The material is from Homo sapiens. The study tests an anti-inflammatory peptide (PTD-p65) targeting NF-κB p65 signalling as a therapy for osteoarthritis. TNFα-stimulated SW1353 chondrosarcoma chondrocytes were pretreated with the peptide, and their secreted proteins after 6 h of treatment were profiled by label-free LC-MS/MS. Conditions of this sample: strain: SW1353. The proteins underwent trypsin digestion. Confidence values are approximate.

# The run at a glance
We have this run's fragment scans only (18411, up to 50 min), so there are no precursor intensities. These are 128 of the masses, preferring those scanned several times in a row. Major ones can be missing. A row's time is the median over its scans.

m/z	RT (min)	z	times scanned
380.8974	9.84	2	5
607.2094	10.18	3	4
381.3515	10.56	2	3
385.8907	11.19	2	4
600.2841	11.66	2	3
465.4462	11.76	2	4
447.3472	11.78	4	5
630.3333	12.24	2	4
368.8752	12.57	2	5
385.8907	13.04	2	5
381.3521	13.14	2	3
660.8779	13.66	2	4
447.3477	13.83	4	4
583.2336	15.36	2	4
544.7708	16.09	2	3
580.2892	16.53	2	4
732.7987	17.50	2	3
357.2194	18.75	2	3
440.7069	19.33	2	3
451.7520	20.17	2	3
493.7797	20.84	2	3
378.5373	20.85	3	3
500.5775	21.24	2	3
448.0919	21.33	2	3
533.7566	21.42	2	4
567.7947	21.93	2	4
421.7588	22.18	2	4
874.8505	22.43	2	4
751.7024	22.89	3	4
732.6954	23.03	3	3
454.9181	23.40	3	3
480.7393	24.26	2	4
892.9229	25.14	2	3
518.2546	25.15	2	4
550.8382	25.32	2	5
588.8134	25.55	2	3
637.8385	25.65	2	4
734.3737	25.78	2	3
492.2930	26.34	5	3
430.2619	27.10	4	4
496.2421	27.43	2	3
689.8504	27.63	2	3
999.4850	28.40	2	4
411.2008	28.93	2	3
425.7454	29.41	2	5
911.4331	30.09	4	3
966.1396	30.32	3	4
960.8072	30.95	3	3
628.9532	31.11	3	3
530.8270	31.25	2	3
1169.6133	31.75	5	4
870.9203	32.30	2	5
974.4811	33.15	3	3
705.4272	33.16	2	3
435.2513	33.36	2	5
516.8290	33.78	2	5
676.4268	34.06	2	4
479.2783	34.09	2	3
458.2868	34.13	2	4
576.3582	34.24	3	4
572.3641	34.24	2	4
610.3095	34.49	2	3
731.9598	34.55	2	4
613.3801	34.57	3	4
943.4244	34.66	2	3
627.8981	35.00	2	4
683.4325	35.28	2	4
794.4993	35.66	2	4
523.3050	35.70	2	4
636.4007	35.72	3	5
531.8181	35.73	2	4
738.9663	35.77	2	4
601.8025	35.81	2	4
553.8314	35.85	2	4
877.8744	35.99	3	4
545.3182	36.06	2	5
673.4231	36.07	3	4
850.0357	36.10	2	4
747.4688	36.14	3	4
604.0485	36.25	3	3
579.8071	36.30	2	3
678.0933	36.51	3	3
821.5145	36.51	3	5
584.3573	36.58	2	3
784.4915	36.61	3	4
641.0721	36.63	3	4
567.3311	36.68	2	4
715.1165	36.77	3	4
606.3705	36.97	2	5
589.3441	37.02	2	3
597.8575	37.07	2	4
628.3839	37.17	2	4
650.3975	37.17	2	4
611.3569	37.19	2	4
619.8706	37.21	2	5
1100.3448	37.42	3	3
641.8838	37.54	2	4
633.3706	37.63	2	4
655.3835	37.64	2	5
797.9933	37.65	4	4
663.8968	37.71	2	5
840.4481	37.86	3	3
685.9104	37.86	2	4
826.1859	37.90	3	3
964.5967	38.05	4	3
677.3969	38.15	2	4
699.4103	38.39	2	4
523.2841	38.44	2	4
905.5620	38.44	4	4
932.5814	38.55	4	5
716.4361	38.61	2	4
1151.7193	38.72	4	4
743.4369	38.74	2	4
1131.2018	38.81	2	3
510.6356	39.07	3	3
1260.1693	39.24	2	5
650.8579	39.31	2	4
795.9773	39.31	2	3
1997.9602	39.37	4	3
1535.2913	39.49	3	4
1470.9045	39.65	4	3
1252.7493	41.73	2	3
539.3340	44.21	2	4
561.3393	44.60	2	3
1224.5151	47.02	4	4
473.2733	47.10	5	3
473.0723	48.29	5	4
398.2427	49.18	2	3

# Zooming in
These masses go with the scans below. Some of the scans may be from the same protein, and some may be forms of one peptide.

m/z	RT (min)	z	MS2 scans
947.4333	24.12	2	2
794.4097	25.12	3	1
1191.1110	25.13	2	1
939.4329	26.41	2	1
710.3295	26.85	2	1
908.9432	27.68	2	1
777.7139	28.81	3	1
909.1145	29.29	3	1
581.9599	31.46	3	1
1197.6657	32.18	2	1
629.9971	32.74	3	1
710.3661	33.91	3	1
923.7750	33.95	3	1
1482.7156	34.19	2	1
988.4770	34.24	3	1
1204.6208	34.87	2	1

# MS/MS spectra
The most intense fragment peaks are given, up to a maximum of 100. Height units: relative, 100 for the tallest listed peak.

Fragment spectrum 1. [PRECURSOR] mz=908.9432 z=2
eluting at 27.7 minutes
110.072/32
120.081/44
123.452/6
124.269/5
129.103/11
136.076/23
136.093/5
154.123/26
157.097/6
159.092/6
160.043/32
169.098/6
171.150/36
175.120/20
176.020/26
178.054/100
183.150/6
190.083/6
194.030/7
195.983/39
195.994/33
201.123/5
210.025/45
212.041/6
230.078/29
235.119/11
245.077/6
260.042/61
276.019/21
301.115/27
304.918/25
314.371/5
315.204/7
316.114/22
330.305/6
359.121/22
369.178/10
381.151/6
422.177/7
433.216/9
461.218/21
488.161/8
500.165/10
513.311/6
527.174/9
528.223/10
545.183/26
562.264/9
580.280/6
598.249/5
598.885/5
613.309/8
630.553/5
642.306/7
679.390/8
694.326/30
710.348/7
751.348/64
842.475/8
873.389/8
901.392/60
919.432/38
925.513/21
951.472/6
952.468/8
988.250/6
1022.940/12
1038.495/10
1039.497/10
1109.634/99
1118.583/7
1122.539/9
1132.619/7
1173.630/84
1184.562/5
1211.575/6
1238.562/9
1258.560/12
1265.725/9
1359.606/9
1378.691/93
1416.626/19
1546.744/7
Fragment annotation: 175.120 y1 +R; 694.326 y6; 1173.630 y11; 230.078 b2 +(cam)-GD; 359.121 b3 +E; 488.161 b4 +E; 545.183 b5 +G; 562.264 y5-NH3; 842.475 y8-CH4SO; 1109.634 y11-CH4SO; 1265.725 y13-CH4SO; 527.174 b5-H2O
Sequences that fit:
1) (cam)-GDEEGVPAVVIDM(ox)SGLR [0.40]

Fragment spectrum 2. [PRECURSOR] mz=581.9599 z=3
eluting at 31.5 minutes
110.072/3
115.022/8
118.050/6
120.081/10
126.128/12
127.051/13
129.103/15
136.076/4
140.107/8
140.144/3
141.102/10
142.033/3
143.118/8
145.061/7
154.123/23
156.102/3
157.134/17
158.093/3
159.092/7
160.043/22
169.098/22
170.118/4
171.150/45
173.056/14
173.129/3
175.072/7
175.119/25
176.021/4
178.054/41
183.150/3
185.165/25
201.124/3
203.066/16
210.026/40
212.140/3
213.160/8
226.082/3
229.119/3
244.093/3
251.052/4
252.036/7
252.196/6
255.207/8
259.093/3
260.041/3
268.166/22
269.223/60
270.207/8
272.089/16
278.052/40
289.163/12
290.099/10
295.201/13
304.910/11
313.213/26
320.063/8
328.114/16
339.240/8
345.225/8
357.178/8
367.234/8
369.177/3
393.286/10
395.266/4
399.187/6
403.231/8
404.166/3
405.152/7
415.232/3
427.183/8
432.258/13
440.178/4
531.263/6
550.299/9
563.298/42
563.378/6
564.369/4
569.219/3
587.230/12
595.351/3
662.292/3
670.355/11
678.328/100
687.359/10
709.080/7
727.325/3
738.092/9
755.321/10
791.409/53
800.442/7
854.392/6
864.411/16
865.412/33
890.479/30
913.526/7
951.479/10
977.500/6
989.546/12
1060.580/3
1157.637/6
Fragment annotation: 175.119 y1 +R; 345.225 y3 +GL; 432.258 y4 +S; 563.298 y5 +M; 678.328 y6 +D; 791.409 y7 +I; 890.479 y8 +V; 989.546 y9 +V; 1060.580 y10 +A; 1157.637 y11 +P; 173.056 b2 +GD; 587.230 b6; 755.321 b8 +PA; 854.392 b9 +V; 158.093 y1-NH3; 415.232 y4-NH3; 569.219 b6-H2O; 145.061 a2; 727.325 a8; 268.166 int(VPA); 367.234 int(VPAV)
Sequences that fit:
1) GDEEGVPAVVIDMSGLR [0.99]

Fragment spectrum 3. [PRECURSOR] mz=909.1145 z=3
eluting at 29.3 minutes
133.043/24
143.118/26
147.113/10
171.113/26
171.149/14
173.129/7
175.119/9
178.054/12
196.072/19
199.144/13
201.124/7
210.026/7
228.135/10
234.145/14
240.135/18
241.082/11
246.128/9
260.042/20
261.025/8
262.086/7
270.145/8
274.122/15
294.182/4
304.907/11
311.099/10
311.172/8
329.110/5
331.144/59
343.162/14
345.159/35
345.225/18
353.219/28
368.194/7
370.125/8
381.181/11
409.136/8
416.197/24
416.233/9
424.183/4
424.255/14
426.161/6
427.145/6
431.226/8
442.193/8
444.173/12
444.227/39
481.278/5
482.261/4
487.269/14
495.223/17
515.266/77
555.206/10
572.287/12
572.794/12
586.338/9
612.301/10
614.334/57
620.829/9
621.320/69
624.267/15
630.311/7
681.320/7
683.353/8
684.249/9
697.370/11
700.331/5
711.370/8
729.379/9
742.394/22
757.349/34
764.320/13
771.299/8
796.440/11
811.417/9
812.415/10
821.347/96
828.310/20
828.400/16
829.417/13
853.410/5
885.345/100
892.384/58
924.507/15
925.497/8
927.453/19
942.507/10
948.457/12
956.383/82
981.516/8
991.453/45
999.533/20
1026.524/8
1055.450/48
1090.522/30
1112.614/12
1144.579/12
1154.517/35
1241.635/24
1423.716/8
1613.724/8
Fragment annotation: 147.113 y1 +K; 234.145 y2 +S; 381.181 y3 +M(ox); 495.223 y4 +N; 624.267 y5 +E; 771.299 y6 +M(ox); 885.345 y8 +GG; 956.383 y9 +A; 1055.450 y10 +V; 1154.517 y11 +V; 1613.724 y16; 171.113 b2 +AV; 331.144 b3 +C(cam); 444.227 b4 +L; 515.266 b5 +A; 614.334 b6 +V; 742.394 b7 +Q; 829.417 b8 +S; 942.507 b9 +I; 999.533 b10 +G; 1112.614 b11 +I; 431.226 y4-CH4SO; 764.320 y7-CH4SO; 821.347 y8-CH4SO; 892.384 y9-CH4SO; 991.453 y10-CH4SO; 1090.522 y11-CH4SO; 811.417 b8-H2O; 924.507 b9-H2O; 981.516 b10-H2O; 143.118 a2; 416.233 a4; 487.269 a5; 586.338 a6; 171.149 int(VV-CO); 173.129 int(SI-CO); 199.144 int(VV); 201.124 int(SI); 228.135 int(VQ); 246.128 int(C(cam)L-CO); 262.086 int(NM(ox)); 274.122 int(C(cam)L); 343.162 int(GIGD); 345.159 int(C(cam)LA); 133.043 Imm-C(cam)
Sequences that fit:
1) AVC(cam)LAVQSIGIGDSSIVVAGGM(ox)ENM(ox)SK [0.99]

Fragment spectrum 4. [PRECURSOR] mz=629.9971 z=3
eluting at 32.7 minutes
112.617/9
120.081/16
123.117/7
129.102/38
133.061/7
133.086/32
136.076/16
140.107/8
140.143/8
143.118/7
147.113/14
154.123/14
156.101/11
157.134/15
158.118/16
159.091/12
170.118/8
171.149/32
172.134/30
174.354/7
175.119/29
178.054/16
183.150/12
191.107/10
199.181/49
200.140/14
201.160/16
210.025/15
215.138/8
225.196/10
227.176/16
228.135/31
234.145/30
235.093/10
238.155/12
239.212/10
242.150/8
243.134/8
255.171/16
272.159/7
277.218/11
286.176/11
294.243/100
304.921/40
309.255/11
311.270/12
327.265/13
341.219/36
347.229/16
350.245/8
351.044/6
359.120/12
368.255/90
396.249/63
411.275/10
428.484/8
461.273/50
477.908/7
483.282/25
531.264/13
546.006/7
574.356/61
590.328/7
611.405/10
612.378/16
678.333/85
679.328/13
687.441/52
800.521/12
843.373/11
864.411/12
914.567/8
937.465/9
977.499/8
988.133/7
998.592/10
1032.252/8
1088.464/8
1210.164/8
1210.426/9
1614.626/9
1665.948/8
Fragment annotation: 147.113 y1 +K; 234.145 y2 +S; 347.229 y3 +L; 461.273 y4 +N; 574.356 y5 +I; 687.441 y6 +L; 800.521 y7 +I; 914.567 y8 +N; 227.176 b2 +LL; 843.373 b7; 1088.464 b9 +MN; 129.102 y1-H2O; 199.181 a2; 341.219 int(NIL); 359.120 int(QDD)
Sequences that fit:
1) LLQDDEEMNILINLSK [0.99]

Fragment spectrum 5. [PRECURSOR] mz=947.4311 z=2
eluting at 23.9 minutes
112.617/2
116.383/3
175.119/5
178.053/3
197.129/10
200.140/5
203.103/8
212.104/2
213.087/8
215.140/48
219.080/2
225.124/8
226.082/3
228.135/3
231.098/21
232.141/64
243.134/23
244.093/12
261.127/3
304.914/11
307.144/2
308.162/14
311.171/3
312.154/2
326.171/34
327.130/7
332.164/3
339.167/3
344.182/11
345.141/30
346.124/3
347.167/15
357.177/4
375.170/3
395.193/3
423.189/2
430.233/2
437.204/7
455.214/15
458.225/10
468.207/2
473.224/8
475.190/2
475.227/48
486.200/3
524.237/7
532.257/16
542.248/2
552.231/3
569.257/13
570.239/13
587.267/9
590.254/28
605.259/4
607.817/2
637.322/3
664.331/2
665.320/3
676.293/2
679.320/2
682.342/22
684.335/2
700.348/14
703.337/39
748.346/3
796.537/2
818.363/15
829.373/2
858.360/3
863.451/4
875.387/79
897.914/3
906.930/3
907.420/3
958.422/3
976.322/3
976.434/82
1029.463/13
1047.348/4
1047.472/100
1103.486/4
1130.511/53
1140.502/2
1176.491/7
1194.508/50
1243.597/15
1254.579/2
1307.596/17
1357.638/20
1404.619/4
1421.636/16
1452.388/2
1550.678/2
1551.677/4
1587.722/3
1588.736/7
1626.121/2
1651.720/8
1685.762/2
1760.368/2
Fragment annotation: 175.119 y1 +R; 232.141 y2 +G; 347.167 y3 +D; 475.227 y4 +Q; 590.254 y5 +D; 703.337 y6 +L; 818.363 y7 +D; 875.387 y8 +G; 976.434 y9 +T; 1047.472 y10 +A; 524.237 y10 2+; 1194.508 y11 +M(ox); 1307.596 y12 +L; 1421.636 y13 +N; 1550.678 y14 +E; 1651.720 y15 +T; 243.134 b2 +EI; 344.182 b3 +T; 473.224 b4 +E; 587.267 b5 +N; 700.348 b6 +L; 858.360 y8-NH3; 958.422 y9-H2O; 1029.463 y10-H2O; 1130.511 y11-CH4SO; 1176.491 y11-H2O; 1243.597 y12-CH4SO; 1357.638 y13-CH4SO; 1404.619 y13-NH3; 1587.722 y15-CH4SO; 225.124 b2-H2O; 326.171 b3-H2O; 455.214 b4-H2O; 569.257 b5-H2O; 570.239 b5-NH3; 682.342 b6-H2O; 829.373 b7-H2O; 215.140 a2; 200.140 int(NL-CO); 203.103 int(TE-CO); 213.087 int(TE-H2O); 219.080 int(M(ox)A); 226.082 int(EN-H2O); 228.135 int(NL); 231.098 int(TE); 244.093 int(EN); 261.127 int(LM(ox)); 327.130 int(TEN-H2O); 332.164 int(LM(ox)A); 339.167 int(ENL-H2O); 345.141 int(TEN); 357.177 int(ENL); 375.170 int(NLM(ox)); 458.225 int(ITEN)
Sequences that fit:
1) EITENLM(ox)ATGDLDQDGR [0.99]

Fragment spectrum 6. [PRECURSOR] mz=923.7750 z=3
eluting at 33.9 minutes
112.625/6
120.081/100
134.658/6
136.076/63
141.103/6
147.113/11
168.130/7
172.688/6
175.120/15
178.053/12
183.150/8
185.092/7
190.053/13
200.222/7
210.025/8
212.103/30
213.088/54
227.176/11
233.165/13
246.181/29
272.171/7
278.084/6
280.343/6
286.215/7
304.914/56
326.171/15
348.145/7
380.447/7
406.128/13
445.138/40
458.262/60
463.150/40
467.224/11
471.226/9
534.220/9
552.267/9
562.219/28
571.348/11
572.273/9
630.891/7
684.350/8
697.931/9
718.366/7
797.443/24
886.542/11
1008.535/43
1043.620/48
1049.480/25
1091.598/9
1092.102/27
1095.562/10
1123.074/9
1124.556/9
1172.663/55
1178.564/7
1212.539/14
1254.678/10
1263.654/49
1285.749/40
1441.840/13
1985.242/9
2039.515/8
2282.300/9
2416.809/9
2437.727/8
Fragment annotation: 147.113 y1 +K; 246.181 y2 +V; 458.262 y4 +PD; 571.348 y5 +L; 797.443 y7 +PE; 1008.535 y9 +PN; 1095.562 y10 +S; 1263.654 y12 +PA; 572.273 b5; 1049.480 b9; 1212.539 b10 +Y; 326.171 int(LPD); 467.224 int(PASPN); 471.226 int(PMEI); 552.267 int(PELPD); 120.081 Imm-F; 136.076 Imm-Y
Sequences that fit:
1) TPMEIFVC(cam)AYFM(ox)PASPNPELPDVK [0.90]

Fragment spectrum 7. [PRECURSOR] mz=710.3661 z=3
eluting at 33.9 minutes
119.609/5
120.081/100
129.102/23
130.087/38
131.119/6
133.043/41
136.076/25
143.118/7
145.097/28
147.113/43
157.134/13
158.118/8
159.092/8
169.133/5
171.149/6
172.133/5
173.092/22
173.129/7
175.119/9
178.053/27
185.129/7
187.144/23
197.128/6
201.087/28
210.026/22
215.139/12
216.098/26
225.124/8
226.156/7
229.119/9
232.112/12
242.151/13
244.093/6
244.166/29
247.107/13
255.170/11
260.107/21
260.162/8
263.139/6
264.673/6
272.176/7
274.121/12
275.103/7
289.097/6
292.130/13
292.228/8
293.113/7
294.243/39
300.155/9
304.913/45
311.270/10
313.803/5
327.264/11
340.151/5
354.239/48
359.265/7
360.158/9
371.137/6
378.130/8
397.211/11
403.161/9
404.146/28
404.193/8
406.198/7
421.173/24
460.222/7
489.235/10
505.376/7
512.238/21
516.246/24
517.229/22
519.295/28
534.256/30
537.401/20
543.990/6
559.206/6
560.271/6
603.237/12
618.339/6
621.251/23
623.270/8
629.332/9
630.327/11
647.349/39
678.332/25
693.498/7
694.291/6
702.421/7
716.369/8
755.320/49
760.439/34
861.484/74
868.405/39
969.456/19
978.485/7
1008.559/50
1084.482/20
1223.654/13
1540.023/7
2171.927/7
Fragment annotation: 147.113 y1 +K; 359.265 y3 +VL; 519.295 y4 +C(cam); 760.439 y6 +LQ; 861.484 y7 +T; 1008.559 y8 +F; 1223.654 y10 +SQ; 292.130 b2 +QY; 421.173 b3 +E; 534.256 b4 +I; 647.349 b5 +L; 129.102 y1-H2O; 130.087 y1-NH3; 630.327 y5-NH3; 274.121 b2-H2O; 275.103 b2-NH3; 403.161 b3-H2O; 404.146 b3-NH3; 516.246 b4-H2O; 517.229 b4-NH3; 629.332 b5-H2O; 406.198 int(YEI); 460.222 int(LC(cam)VS); 120.081 Imm-F; 133.043 Imm-C(cam); 136.076 Imm-Y
Sequences that fit:
1) QYEILC(cam)VSQFTLQC(cam)VLK [0.99]
Likely interfering peptide: TAFDDAIAELDTLNEDSYK, 3+, precursor 711.00. Ions: 173.092 b2; 397.211 y3; 512.238 y4; 621.251 b6; 755.320 y6; 868.405 y7; 969.456 y8; 1084.482 y9

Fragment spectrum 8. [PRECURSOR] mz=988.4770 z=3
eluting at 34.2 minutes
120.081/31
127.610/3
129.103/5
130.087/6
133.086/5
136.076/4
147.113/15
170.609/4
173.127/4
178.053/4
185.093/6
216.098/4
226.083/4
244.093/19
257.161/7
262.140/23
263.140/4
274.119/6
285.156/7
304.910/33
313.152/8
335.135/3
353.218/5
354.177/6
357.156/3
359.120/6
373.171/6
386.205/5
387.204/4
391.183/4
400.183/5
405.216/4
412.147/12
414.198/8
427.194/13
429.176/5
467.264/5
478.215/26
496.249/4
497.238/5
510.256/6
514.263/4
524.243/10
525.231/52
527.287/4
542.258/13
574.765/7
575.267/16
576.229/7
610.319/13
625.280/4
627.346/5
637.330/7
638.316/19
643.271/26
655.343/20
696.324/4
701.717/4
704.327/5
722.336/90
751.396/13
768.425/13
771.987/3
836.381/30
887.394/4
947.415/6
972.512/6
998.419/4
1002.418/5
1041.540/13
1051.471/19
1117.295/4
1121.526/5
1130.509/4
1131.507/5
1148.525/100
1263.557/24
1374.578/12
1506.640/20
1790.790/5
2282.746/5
Fragment annotation: 147.113 y1 +K; 262.140 y2 +D; 391.183 y3 +E; 478.215 y4 +S; 625.280 y5 +F; 722.336 y6 +P; 836.381 y7 +N; 1051.471 y9 +SQ; 1148.525 y10 +P; 574.765 y10 2+; 1263.557 y11 +D; 1506.640 y13 +DQ; 1790.790 y17; 429.176 b4; 542.258 b5 +L; 655.343 b6 +I; 768.425 b7 +L; 972.512 b9 +GF; 129.103 y1-H2O; 130.087 y1-NH3; 373.171 y3-H2O; 704.327 y6-H2O; 947.415 y8-NH3; 1130.509 y10-H2O; 1131.507 y10-NH3; 1374.578 y12-NH3; 412.147 b4-NH3; 524.243 b5-H2O; 525.231 b5-NH3; 637.330 b6-H2O; 638.316 b6-NH3; 751.396 b7-NH3; 1041.540 b10-H2O; 514.263 a5; 627.346 a6; 185.093 int(PS); 216.098 int(SQ); 226.083 int(EN-H2O); 244.093 int(EN); 285.156 int(IGGG); 313.152 int(PSQ); 359.120 int(DQD); 405.216 int(LGFS); 414.198 int(GENL); 427.194 int(PSQN); 576.229 int(PFSED); 120.081 Imm-F; 575.267 y10 2+ isotope
Sequences that fit:
1) QGENLILGFSIGGGIDQDPSQNPFSEDK isolated at M+1 [0.99]

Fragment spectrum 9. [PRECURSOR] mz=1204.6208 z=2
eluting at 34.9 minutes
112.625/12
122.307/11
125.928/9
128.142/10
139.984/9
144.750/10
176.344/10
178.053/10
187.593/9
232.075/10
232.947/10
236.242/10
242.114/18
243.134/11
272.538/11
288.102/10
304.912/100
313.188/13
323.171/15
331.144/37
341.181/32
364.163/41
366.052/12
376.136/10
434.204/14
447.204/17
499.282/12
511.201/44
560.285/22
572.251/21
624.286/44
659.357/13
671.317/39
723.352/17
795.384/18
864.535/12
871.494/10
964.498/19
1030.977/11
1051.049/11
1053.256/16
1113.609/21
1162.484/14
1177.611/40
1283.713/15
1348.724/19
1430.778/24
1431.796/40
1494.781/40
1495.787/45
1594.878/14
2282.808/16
Fragment annotation: 364.163 y3 +GC(cam)K; 511.201 y4 +M(ox); 624.286 y5 +I; 723.352 y6 +V; 964.498 y9 +GLA; 1177.611 y12 +GGV; 1494.781 y15 +FGL; 243.134 b2 +LE; 447.204 y4-CH4SO; 560.285 y5-CH4SO; 659.357 y6-CH4SO; 1113.609 y12-CH4SO; 1283.713 y14-CH4SO; 1430.778 y15-CH4SO; 242.114 int(PGS); 331.144 int(VC(cam)A); 341.181 int(PGSV); 572.251 int(PGSVC(cam)A); 1495.787 y15 isotope
Sequences that fit:
1) LEPGSVC(cam)AVFGLGGVGLAVIM(ox)GC(cam)K isolated at M+1 [0.90]

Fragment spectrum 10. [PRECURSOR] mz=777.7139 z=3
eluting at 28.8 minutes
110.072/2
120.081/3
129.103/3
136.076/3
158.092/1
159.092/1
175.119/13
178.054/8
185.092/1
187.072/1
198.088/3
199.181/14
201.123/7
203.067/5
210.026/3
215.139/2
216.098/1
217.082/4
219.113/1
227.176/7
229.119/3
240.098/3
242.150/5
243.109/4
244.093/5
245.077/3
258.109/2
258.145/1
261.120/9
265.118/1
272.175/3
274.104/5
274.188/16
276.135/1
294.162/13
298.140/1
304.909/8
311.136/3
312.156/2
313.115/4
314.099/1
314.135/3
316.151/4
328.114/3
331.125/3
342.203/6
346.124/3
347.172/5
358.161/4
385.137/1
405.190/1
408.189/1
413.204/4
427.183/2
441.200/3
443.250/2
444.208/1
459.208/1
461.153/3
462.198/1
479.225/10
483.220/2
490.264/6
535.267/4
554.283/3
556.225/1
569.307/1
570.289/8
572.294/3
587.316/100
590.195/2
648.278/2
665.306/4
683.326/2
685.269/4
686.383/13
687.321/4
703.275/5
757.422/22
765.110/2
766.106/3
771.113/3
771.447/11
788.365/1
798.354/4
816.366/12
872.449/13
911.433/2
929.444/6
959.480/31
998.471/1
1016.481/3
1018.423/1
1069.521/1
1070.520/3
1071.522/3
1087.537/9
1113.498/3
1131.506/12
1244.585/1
Fragment annotation: 175.119 y1 +R; 274.188 y2 +V; 490.264 y4 +SE; 587.316 y5 +P; 294.162 y5 2+; 686.383 y6 +V; 757.422 y7 +A; 872.449 y8 +D; 959.480 y9 +S; 1087.537 y10 +Q; 227.176 b2 +LL; 342.203 b3 +D; 443.250 b4 +T; 572.294 b5 +E; 687.321 b6 +D; 816.366 b7 +E; 929.444 b8 +L; 1016.481 b9 +S; 1131.506 b10 +D; 1244.585 b11 +I; 158.092 y1-NH3; 569.307 y5-H2O; 570.289 y5-NH3; 1069.521 y10-H2O; 1070.520 y10-NH3; 535.267 y10-H2O 2+; 554.283 b5-H2O; 798.354 b7-H2O; 911.433 b8-H2O; 998.471 b9-H2O; 1113.498 b10-H2O; 199.181 a2; 788.365 a7; 185.092 int(PS); 187.072 int(DA); 198.088 int(QS-H2O); 201.123 int(LS); 203.067 int(SD); 216.098 int(QS); 217.082 int(DT); 229.119 int(LD); 242.150 int(IQ); 245.077 int(ED); 274.104 int(SDA); 298.140 int(LSD-H2O); 313.115 int(QSD-H2O); 314.135 int(PSE); 316.151 int(LSD); 328.114 int(DTE-H2O); 331.125 int(QSD); 346.124 int(DTE); 358.161 int(DEL); 413.204 int(VPSE); 444.208 int(SDIQ); 459.208 int(LDTE); 461.153 int(DTED); 1071.522 y10-NH3 isotope
Sequences that fit:
1) LLDTEDELSDIQSDAVPSEVR [0.99]

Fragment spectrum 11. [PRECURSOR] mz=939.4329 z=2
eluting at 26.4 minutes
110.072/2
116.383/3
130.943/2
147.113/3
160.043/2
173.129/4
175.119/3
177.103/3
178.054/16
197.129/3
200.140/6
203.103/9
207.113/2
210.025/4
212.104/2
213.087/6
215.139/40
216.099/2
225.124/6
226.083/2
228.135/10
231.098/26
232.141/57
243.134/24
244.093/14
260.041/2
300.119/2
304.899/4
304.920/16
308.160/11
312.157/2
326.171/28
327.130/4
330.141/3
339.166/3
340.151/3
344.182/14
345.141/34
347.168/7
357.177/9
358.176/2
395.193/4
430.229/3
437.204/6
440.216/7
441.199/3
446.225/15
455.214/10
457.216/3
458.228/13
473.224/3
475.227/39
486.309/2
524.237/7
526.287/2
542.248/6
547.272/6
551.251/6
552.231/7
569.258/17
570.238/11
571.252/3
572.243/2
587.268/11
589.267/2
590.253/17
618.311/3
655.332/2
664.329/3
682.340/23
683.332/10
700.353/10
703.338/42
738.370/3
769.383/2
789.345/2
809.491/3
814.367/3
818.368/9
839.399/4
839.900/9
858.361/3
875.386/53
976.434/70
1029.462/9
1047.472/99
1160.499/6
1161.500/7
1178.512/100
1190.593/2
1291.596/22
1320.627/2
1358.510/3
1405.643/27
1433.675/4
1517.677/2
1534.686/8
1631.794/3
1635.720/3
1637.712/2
Against scan 5, the neutral mass is about 16.00 Da lighter. Recurring here: scan 5's y4, y5, y6, y7, y8, y9, y10 and y10 2+. Shifted by that mass: scan 5's y11 to 1178.512, y12 to 1291.596, y13 to 1405.643, y14 to 1534.686, y15 to 1635.720.
Fragment annotation: 175.119 y1 +R; 232.141 y2 +G; 347.168 y3 +D; 475.227 y4 +Q; 590.253 y5 +D; 703.338 y6 +L; 818.368 y7 +D; 875.386 y8 +G; 976.434 y9 +T; 1047.472 y10 +A; 524.237 y10 2+; 1178.512 y11 +M; 1291.596 y12 +L; 1405.643 y13 +N; 1534.686 y14 +E; 1635.720 y15 +T; 243.134 b2 +EI; 344.182 b3 +T; 473.224 b4 +E; 587.268 b5 +N; 700.353 b6 +L; 330.141 y3-NH3; 457.216 y4-H2O; 572.243 y5-H2O; 858.361 y8-NH3; 1029.462 y10-H2O; 1160.499 y11-H2O; 225.124 b2-H2O; 326.171 b3-H2O; 455.214 b4-H2O; 569.258 b5-H2O; 570.238 b5-NH3; 682.340 b6-H2O; 683.332 b6-NH3; 814.367 b7-NH3; 215.139 a2; 200.140 int(NL-CO); 203.103 int(TE-CO); 213.087 int(TE-H2O); 216.099 int(EN-CO); 226.083 int(EN-H2O); 228.135 int(NL); 231.098 int(TE); 244.093 int(EN); 327.130 int(TEN-H2O); 339.166 int(ENL-H2O); 345.141 int(TEN); 357.177 int(ENL); 458.228 int(ITEN); 1161.500 y11-H2O isotope
Sequences that fit:
1) EITENLMATGDLDQDGR [0.99]

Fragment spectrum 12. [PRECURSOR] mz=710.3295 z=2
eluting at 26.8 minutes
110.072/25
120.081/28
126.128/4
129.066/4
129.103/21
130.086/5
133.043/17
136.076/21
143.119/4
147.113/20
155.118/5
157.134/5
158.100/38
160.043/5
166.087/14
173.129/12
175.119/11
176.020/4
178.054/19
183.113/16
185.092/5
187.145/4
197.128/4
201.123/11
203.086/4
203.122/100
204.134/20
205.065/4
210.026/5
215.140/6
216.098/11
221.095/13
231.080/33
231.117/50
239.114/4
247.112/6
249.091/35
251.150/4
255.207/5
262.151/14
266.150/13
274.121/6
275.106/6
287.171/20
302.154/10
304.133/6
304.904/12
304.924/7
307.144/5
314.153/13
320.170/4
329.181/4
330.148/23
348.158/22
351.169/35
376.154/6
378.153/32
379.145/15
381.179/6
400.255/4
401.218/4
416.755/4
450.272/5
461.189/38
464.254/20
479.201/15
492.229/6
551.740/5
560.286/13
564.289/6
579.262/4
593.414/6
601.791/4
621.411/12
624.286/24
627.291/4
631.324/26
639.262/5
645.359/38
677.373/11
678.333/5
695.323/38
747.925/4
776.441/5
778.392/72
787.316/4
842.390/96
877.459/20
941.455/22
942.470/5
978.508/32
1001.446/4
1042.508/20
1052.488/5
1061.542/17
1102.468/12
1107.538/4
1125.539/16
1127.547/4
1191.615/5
Fragment annotation: 147.113 y1 +K; 204.134 y2 +G; 351.169 y3 +M(ox); 464.254 y4 +L; 624.286 y5 +C(cam); 695.323 y6 +A; 842.390 y7 +F; 941.455 y8 +V; 1042.508 y9 +T; 231.117 b2 +MV; 378.153 b3 +M(ox); 479.201 b4 +T; 129.103 y1-H2O; 130.086 y1-NH3; 287.171 y3-CH4SO; 400.255 y4-CH4SO; 560.286 y5-CH4SO; 631.324 y6-CH4SO; 778.392 y7-CH4SO; 877.459 y8-CH4SO; 978.508 y9-CH4SO; 1125.539 y10-CH4SO; 314.153 b3-CH4SO; 461.189 b4-H2O; 203.122 a2; 678.333 precursor-CH4SO 2+; 330.148 int(VM(ox)T-H2O); 348.158 int(VM(ox)T); 379.145 int(FAC(cam)); 492.229 int(FAC(cam)L); 120.081 Imm-F; 133.043 Imm-C(cam)
Sequences that fit:
1) MVM(ox)TVFAC(cam)LM(ox)GK [0.95]
Likely interfering peptide: GAVSAEQVIAGFNR, 2+, precursor 709.88. Ions: 129.066 b2; 175.119 y1; 564.289 y5; 677.373 y6; 776.441 y7; 1191.615 y11

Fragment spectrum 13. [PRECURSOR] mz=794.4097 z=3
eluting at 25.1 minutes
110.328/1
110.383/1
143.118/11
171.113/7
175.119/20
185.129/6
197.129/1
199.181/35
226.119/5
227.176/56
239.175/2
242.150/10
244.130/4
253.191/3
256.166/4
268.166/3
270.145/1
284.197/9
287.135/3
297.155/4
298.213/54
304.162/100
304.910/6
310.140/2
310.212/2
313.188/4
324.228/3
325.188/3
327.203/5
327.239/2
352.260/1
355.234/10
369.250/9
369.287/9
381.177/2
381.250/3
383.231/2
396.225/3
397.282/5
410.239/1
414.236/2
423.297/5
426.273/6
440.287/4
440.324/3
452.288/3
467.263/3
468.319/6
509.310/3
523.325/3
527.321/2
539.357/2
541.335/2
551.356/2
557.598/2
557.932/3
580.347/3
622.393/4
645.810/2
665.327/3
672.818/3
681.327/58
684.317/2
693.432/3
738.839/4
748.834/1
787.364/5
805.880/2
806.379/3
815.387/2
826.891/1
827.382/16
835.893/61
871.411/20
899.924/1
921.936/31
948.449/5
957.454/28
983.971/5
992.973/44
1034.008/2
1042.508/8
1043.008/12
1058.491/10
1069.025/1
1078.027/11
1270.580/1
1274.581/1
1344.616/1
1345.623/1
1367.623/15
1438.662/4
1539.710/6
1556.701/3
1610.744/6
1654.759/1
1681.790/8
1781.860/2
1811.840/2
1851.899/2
Fragment annotation: 175.119 y1 +R; 304.162 y2 +E; 665.327 y5 +VFD; 645.810 y10 2+; 681.327 y11 2+ +A; 738.839 y12 2+ +D; 787.364 y13 2+ +P; 835.893 y14 2+ +P; 871.411 y15 2+ +A; 921.936 y16 2+ +T; 957.454 y17 2+ +A; 992.973 y18 2+ +A; 1042.508 y19 2+ +V; 1078.027 y20 2+ +A; 227.176 b2 +LL; 298.213 b3 +A; 397.282 b4 +V; 468.319 b5 +A; 539.357 b6 +A; 287.135 y2-NH3; 1344.616 y11-NH3; 672.818 y11-NH3 2+; 1556.701 y13-NH3; 826.891 y14-H2O 2+; 827.382 y14-NH3 2+; 948.449 y17-H2O 2+; 983.971 y18-H2O 2+; 1069.025 y20-H2O 2+; 622.393 b7-H2O; 693.432 b8-H2O; 199.181 a2; 369.287 a4; 440.324 a5; 143.118 int(AV-CO); 171.113 int(AV); 185.129 int(LA); 226.119 int(AAT-H2O); 242.150 int(AVA); 244.130 int(AAT); 270.145 int(TAP); 284.197 int(LAV); 310.140 int(PPD); 313.188 int(AVAA); 355.234 int(LAVA); 381.177 int(APPD); 1043.008 y19 2+ isotope; 1345.623 y11-NH3 isotope
Sequences that fit:
1) LLAVAATAPPDAPNREEVFDER [0.99]

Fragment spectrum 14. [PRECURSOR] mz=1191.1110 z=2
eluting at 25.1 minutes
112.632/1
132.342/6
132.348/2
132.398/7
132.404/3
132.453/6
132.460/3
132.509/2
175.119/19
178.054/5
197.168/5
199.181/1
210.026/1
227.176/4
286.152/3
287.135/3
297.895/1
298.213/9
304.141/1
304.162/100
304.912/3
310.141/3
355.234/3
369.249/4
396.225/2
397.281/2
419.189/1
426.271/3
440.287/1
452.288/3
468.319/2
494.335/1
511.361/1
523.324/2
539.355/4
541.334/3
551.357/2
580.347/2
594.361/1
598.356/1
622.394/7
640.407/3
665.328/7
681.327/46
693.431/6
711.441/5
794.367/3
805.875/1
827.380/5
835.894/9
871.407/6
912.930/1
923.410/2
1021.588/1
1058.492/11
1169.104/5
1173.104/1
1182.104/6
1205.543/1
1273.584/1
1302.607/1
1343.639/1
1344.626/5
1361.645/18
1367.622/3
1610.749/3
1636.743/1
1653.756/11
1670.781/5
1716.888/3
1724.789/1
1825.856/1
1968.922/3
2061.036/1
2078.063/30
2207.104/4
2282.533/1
The same neutral mass as scan 13, in a different charge state and at about the same time. The peaks in common include scan 13's b5, b6, y1, y2, y5, y11 2+, y14 2+ and y15 2+.
Fragment annotation: 175.119 y1 +R; 304.162 y2 +E; 419.189 y3 +D; 665.328 y5 +VF; 794.367 y6 +E; 923.410 y7 +E; 1361.645 y11; 681.327 y11 2+; 1670.781 y14 +PPD; 835.894 y14 2+; 871.407 y15 2+ +A; 227.176 b2 +LL; 298.213 b3 +A; 397.281 b4 +V; 468.319 b5 +A; 539.355 b6 +A; 640.407 b7 +T; 711.441 b8 +A; 1716.888 b17; 2078.063 b20 +VFD; 2207.104 b21 +E; 286.152 y2-H2O; 287.135 y2-NH3; 1273.584 y10-NH3; 1343.639 y11-H2O; 1344.626 y11-NH3; 1653.756 y14-NH3; 827.380 y14-NH3 2+; 1724.789 y15-NH3; 912.930 y16-H2O 2+; 622.394 b7-H2O; 693.431 b8-H2O; 2061.036 b20-NH3; 199.181 a2; 511.361 a6; 1182.104 precursor-H2O 2+; 310.141 int(PPD); 355.234 int(LAVA)
Sequences that fit:
1) LLAVAATAPPDAPNREEVFDER [0.99]

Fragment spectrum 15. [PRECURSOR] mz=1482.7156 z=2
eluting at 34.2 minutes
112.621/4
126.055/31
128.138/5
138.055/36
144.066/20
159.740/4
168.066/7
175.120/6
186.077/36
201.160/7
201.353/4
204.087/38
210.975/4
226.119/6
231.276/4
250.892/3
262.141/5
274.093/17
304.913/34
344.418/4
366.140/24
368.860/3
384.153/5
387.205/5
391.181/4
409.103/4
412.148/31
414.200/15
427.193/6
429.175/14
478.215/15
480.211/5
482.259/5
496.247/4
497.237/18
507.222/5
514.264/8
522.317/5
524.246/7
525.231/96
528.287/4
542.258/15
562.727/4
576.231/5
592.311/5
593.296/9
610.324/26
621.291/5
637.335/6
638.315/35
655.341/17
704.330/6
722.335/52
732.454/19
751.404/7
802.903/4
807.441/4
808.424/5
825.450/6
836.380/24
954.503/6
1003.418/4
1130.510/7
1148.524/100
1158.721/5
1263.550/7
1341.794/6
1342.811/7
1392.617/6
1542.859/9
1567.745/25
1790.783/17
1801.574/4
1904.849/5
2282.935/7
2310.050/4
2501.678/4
Fragment annotation: 262.141 y2 +DK; 391.181 y3 +E; 478.215 y4 +S; 722.335 y6 +PF; 836.380 y7 +N; 1148.524 y10 +PSQ; 1263.550 y11 +D; 1790.783 y17; 429.175 b4; 542.258 b5 +L; 655.341 b6 +I; 825.450 b8 +LG; 704.330 y6-H2O; 1130.510 y10-H2O; 412.148 b4-NH3; 524.246 b5-H2O; 525.231 b5-NH3; 637.335 b6-H2O; 638.315 b6-NH3; 751.404 b7-NH3; 807.441 b8-H2O; 808.424 b8-NH3; 954.503 b9-H2O; 514.264 a5; 414.200 int(GENL); 427.193 int(PSQN); 576.231 int(PFSED)
Sequences that fit:
1) QGENLILGFSIGGGIDQDPSQNPFSEDK isolated at M+2 [0.90]

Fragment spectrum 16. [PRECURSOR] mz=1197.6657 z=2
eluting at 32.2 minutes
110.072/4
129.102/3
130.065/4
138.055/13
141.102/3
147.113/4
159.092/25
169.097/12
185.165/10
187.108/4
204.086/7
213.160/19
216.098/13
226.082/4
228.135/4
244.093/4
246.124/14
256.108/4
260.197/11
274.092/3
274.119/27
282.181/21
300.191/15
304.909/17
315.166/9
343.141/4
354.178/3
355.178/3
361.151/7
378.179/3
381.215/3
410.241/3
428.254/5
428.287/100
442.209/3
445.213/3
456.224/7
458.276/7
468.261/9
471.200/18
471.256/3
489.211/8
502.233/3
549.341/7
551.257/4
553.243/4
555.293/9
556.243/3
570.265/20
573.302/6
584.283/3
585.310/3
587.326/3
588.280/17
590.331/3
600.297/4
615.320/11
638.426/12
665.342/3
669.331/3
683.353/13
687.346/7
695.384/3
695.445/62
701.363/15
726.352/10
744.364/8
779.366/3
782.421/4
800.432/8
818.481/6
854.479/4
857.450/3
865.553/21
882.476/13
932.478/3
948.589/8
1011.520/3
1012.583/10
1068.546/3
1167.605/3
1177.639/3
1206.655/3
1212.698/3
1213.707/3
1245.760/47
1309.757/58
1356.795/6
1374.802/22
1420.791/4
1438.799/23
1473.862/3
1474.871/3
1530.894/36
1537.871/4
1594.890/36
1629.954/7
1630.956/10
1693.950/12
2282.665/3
Fragment annotation: 147.113 y1 +K; 260.197 y2 +I; 428.287 y4 +PA; 638.426 y6 +PI; 695.445 y7 +G; 865.553 y9 +GI; 1012.583 y10 +M(ox); 1212.698 y12 +SI; 1309.757 y13 +P; 1438.799 y14 +E; 1537.871 y15 +V; 1594.890 y16 +G; 1693.950 y17 +V; 213.160 b2 +IV; 300.191 b3 +S; 573.302 b5 +WS; 701.363 b6 +Q; 800.432 b7 +V; 857.450 b8 +G; 129.102 y1-H2O; 948.589 y10-CH4SO; 1245.760 y13-CH4SO; 1374.802 y14-CH4SO; 1420.791 y14-H2O; 1473.862 y15-CH4SO; 1530.894 y16-CH4SO; 1629.954 y17-CH4SO; 282.181 b3-H2O; 468.261 b4-H2O; 555.293 b5-H2O; 683.353 b6-H2O; 782.421 b7-H2O; 1068.546 b10-NH3; 185.165 a2; 141.102 int(PA-CO); 169.097 int(PA); 187.108 int(VS); 216.098 int(SQ); 228.135 int(QV); 246.124 int(SW-CO); 256.108 int(SW-H2O); 274.119 int(SW); 315.166 int(SQV); 343.141 int(SWS-H2O); 361.151 int(SWS); 445.213 int(PSIM(ox)); 489.211 int(SWSQ); 502.233 int(PSIM(ox)G); 615.320 int(PSIM(ox)GI); 159.092 Imm-W; 1213.707 y12 isotope; 1474.871 y15-CH4SO isotope; 1630.956 y17-CH4SO isotope
Sequences that fit:
1) IVSWSQVGVEPSIM(ox)GIGPIPAIK [0.99]

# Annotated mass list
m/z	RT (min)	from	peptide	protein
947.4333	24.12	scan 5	EITENLM(ox)ATGDLDQDGR	LCP1
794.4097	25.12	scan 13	LLAVAATAPPDAPNREEVFDER	VCL
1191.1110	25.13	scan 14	LLAVAATAPPDAPNREEVFDER	VCL
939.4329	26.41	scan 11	EITENLMATGDLDQDGR	LCP1
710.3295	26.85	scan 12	MVM(ox)TVFAC(cam)LM(ox)GK	LCP1 (or a close relative)
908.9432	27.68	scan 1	(cam)-GDEEGVPAVVIDM(ox)SGLR (only a guess)	LCP1, if the peptide is right
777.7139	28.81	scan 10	LLDTEDELSDIQSDAVPSEVR	PDE1C
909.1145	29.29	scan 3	AVC(cam)LAVQSIGIGDSSIVVAGGM(ox)ENM(ox)SK	ACAT2
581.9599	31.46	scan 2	GDEEGVPAVVIDMSGLR	LCP1
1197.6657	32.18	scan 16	IVSWSQVGVEPSIM(ox)GIGPIPAIK	ACAT2
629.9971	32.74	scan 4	LLQDDEEMNILINLSK	PDE1C
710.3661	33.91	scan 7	QYEILC(cam)VSQFTLQC(cam)VLK	DTD1
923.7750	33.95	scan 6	TPMEIFVC(cam)AYFM(ox)PASPNPELPDVK	GC of Bos taurus, a contaminant
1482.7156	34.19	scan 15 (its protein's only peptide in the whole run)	QGENLILGFSIGGGIDQDPSQNPFSEDK isolated at M+2	TAX1BP3 (rests on one peptide)
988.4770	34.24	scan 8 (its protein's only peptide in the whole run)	QGENLILGFSIGGGIDQDPSQNPFSEDK isolated at M+1	TAX1BP3 (rests on one peptide)
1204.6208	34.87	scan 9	LEPGSVC(cam)AVFGLGGVGLAVIM(ox)GC(cam)K isolated at M+1	ADH5

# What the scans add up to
- Scans 2, 5, 11 and 12: 3 peptides of Plastin-2 (LCP1, P13796). These scans cover residues 52-68, 310-326 and 611-622 of its 627 residues. 1 of the peptides could also come from a close relative. Scan 1 may belong here too.
- Scans 3 and 16: 2 peptides of Acetyl-CoA acetyltransferase, cytosolic (ACAT2, Q9BWD1). These scans cover residues 98-124 and 280-302 of its 397 residues.
- Scans 4 and 10: 2 peptides of Dual specificity calcium/calmodulin-dependent 3',5'-cyclic nucleotide phosphodiesterase 1C (PDE1C, Q14123). These scans cover residues 83-103 and 308-323 of its 709 residues.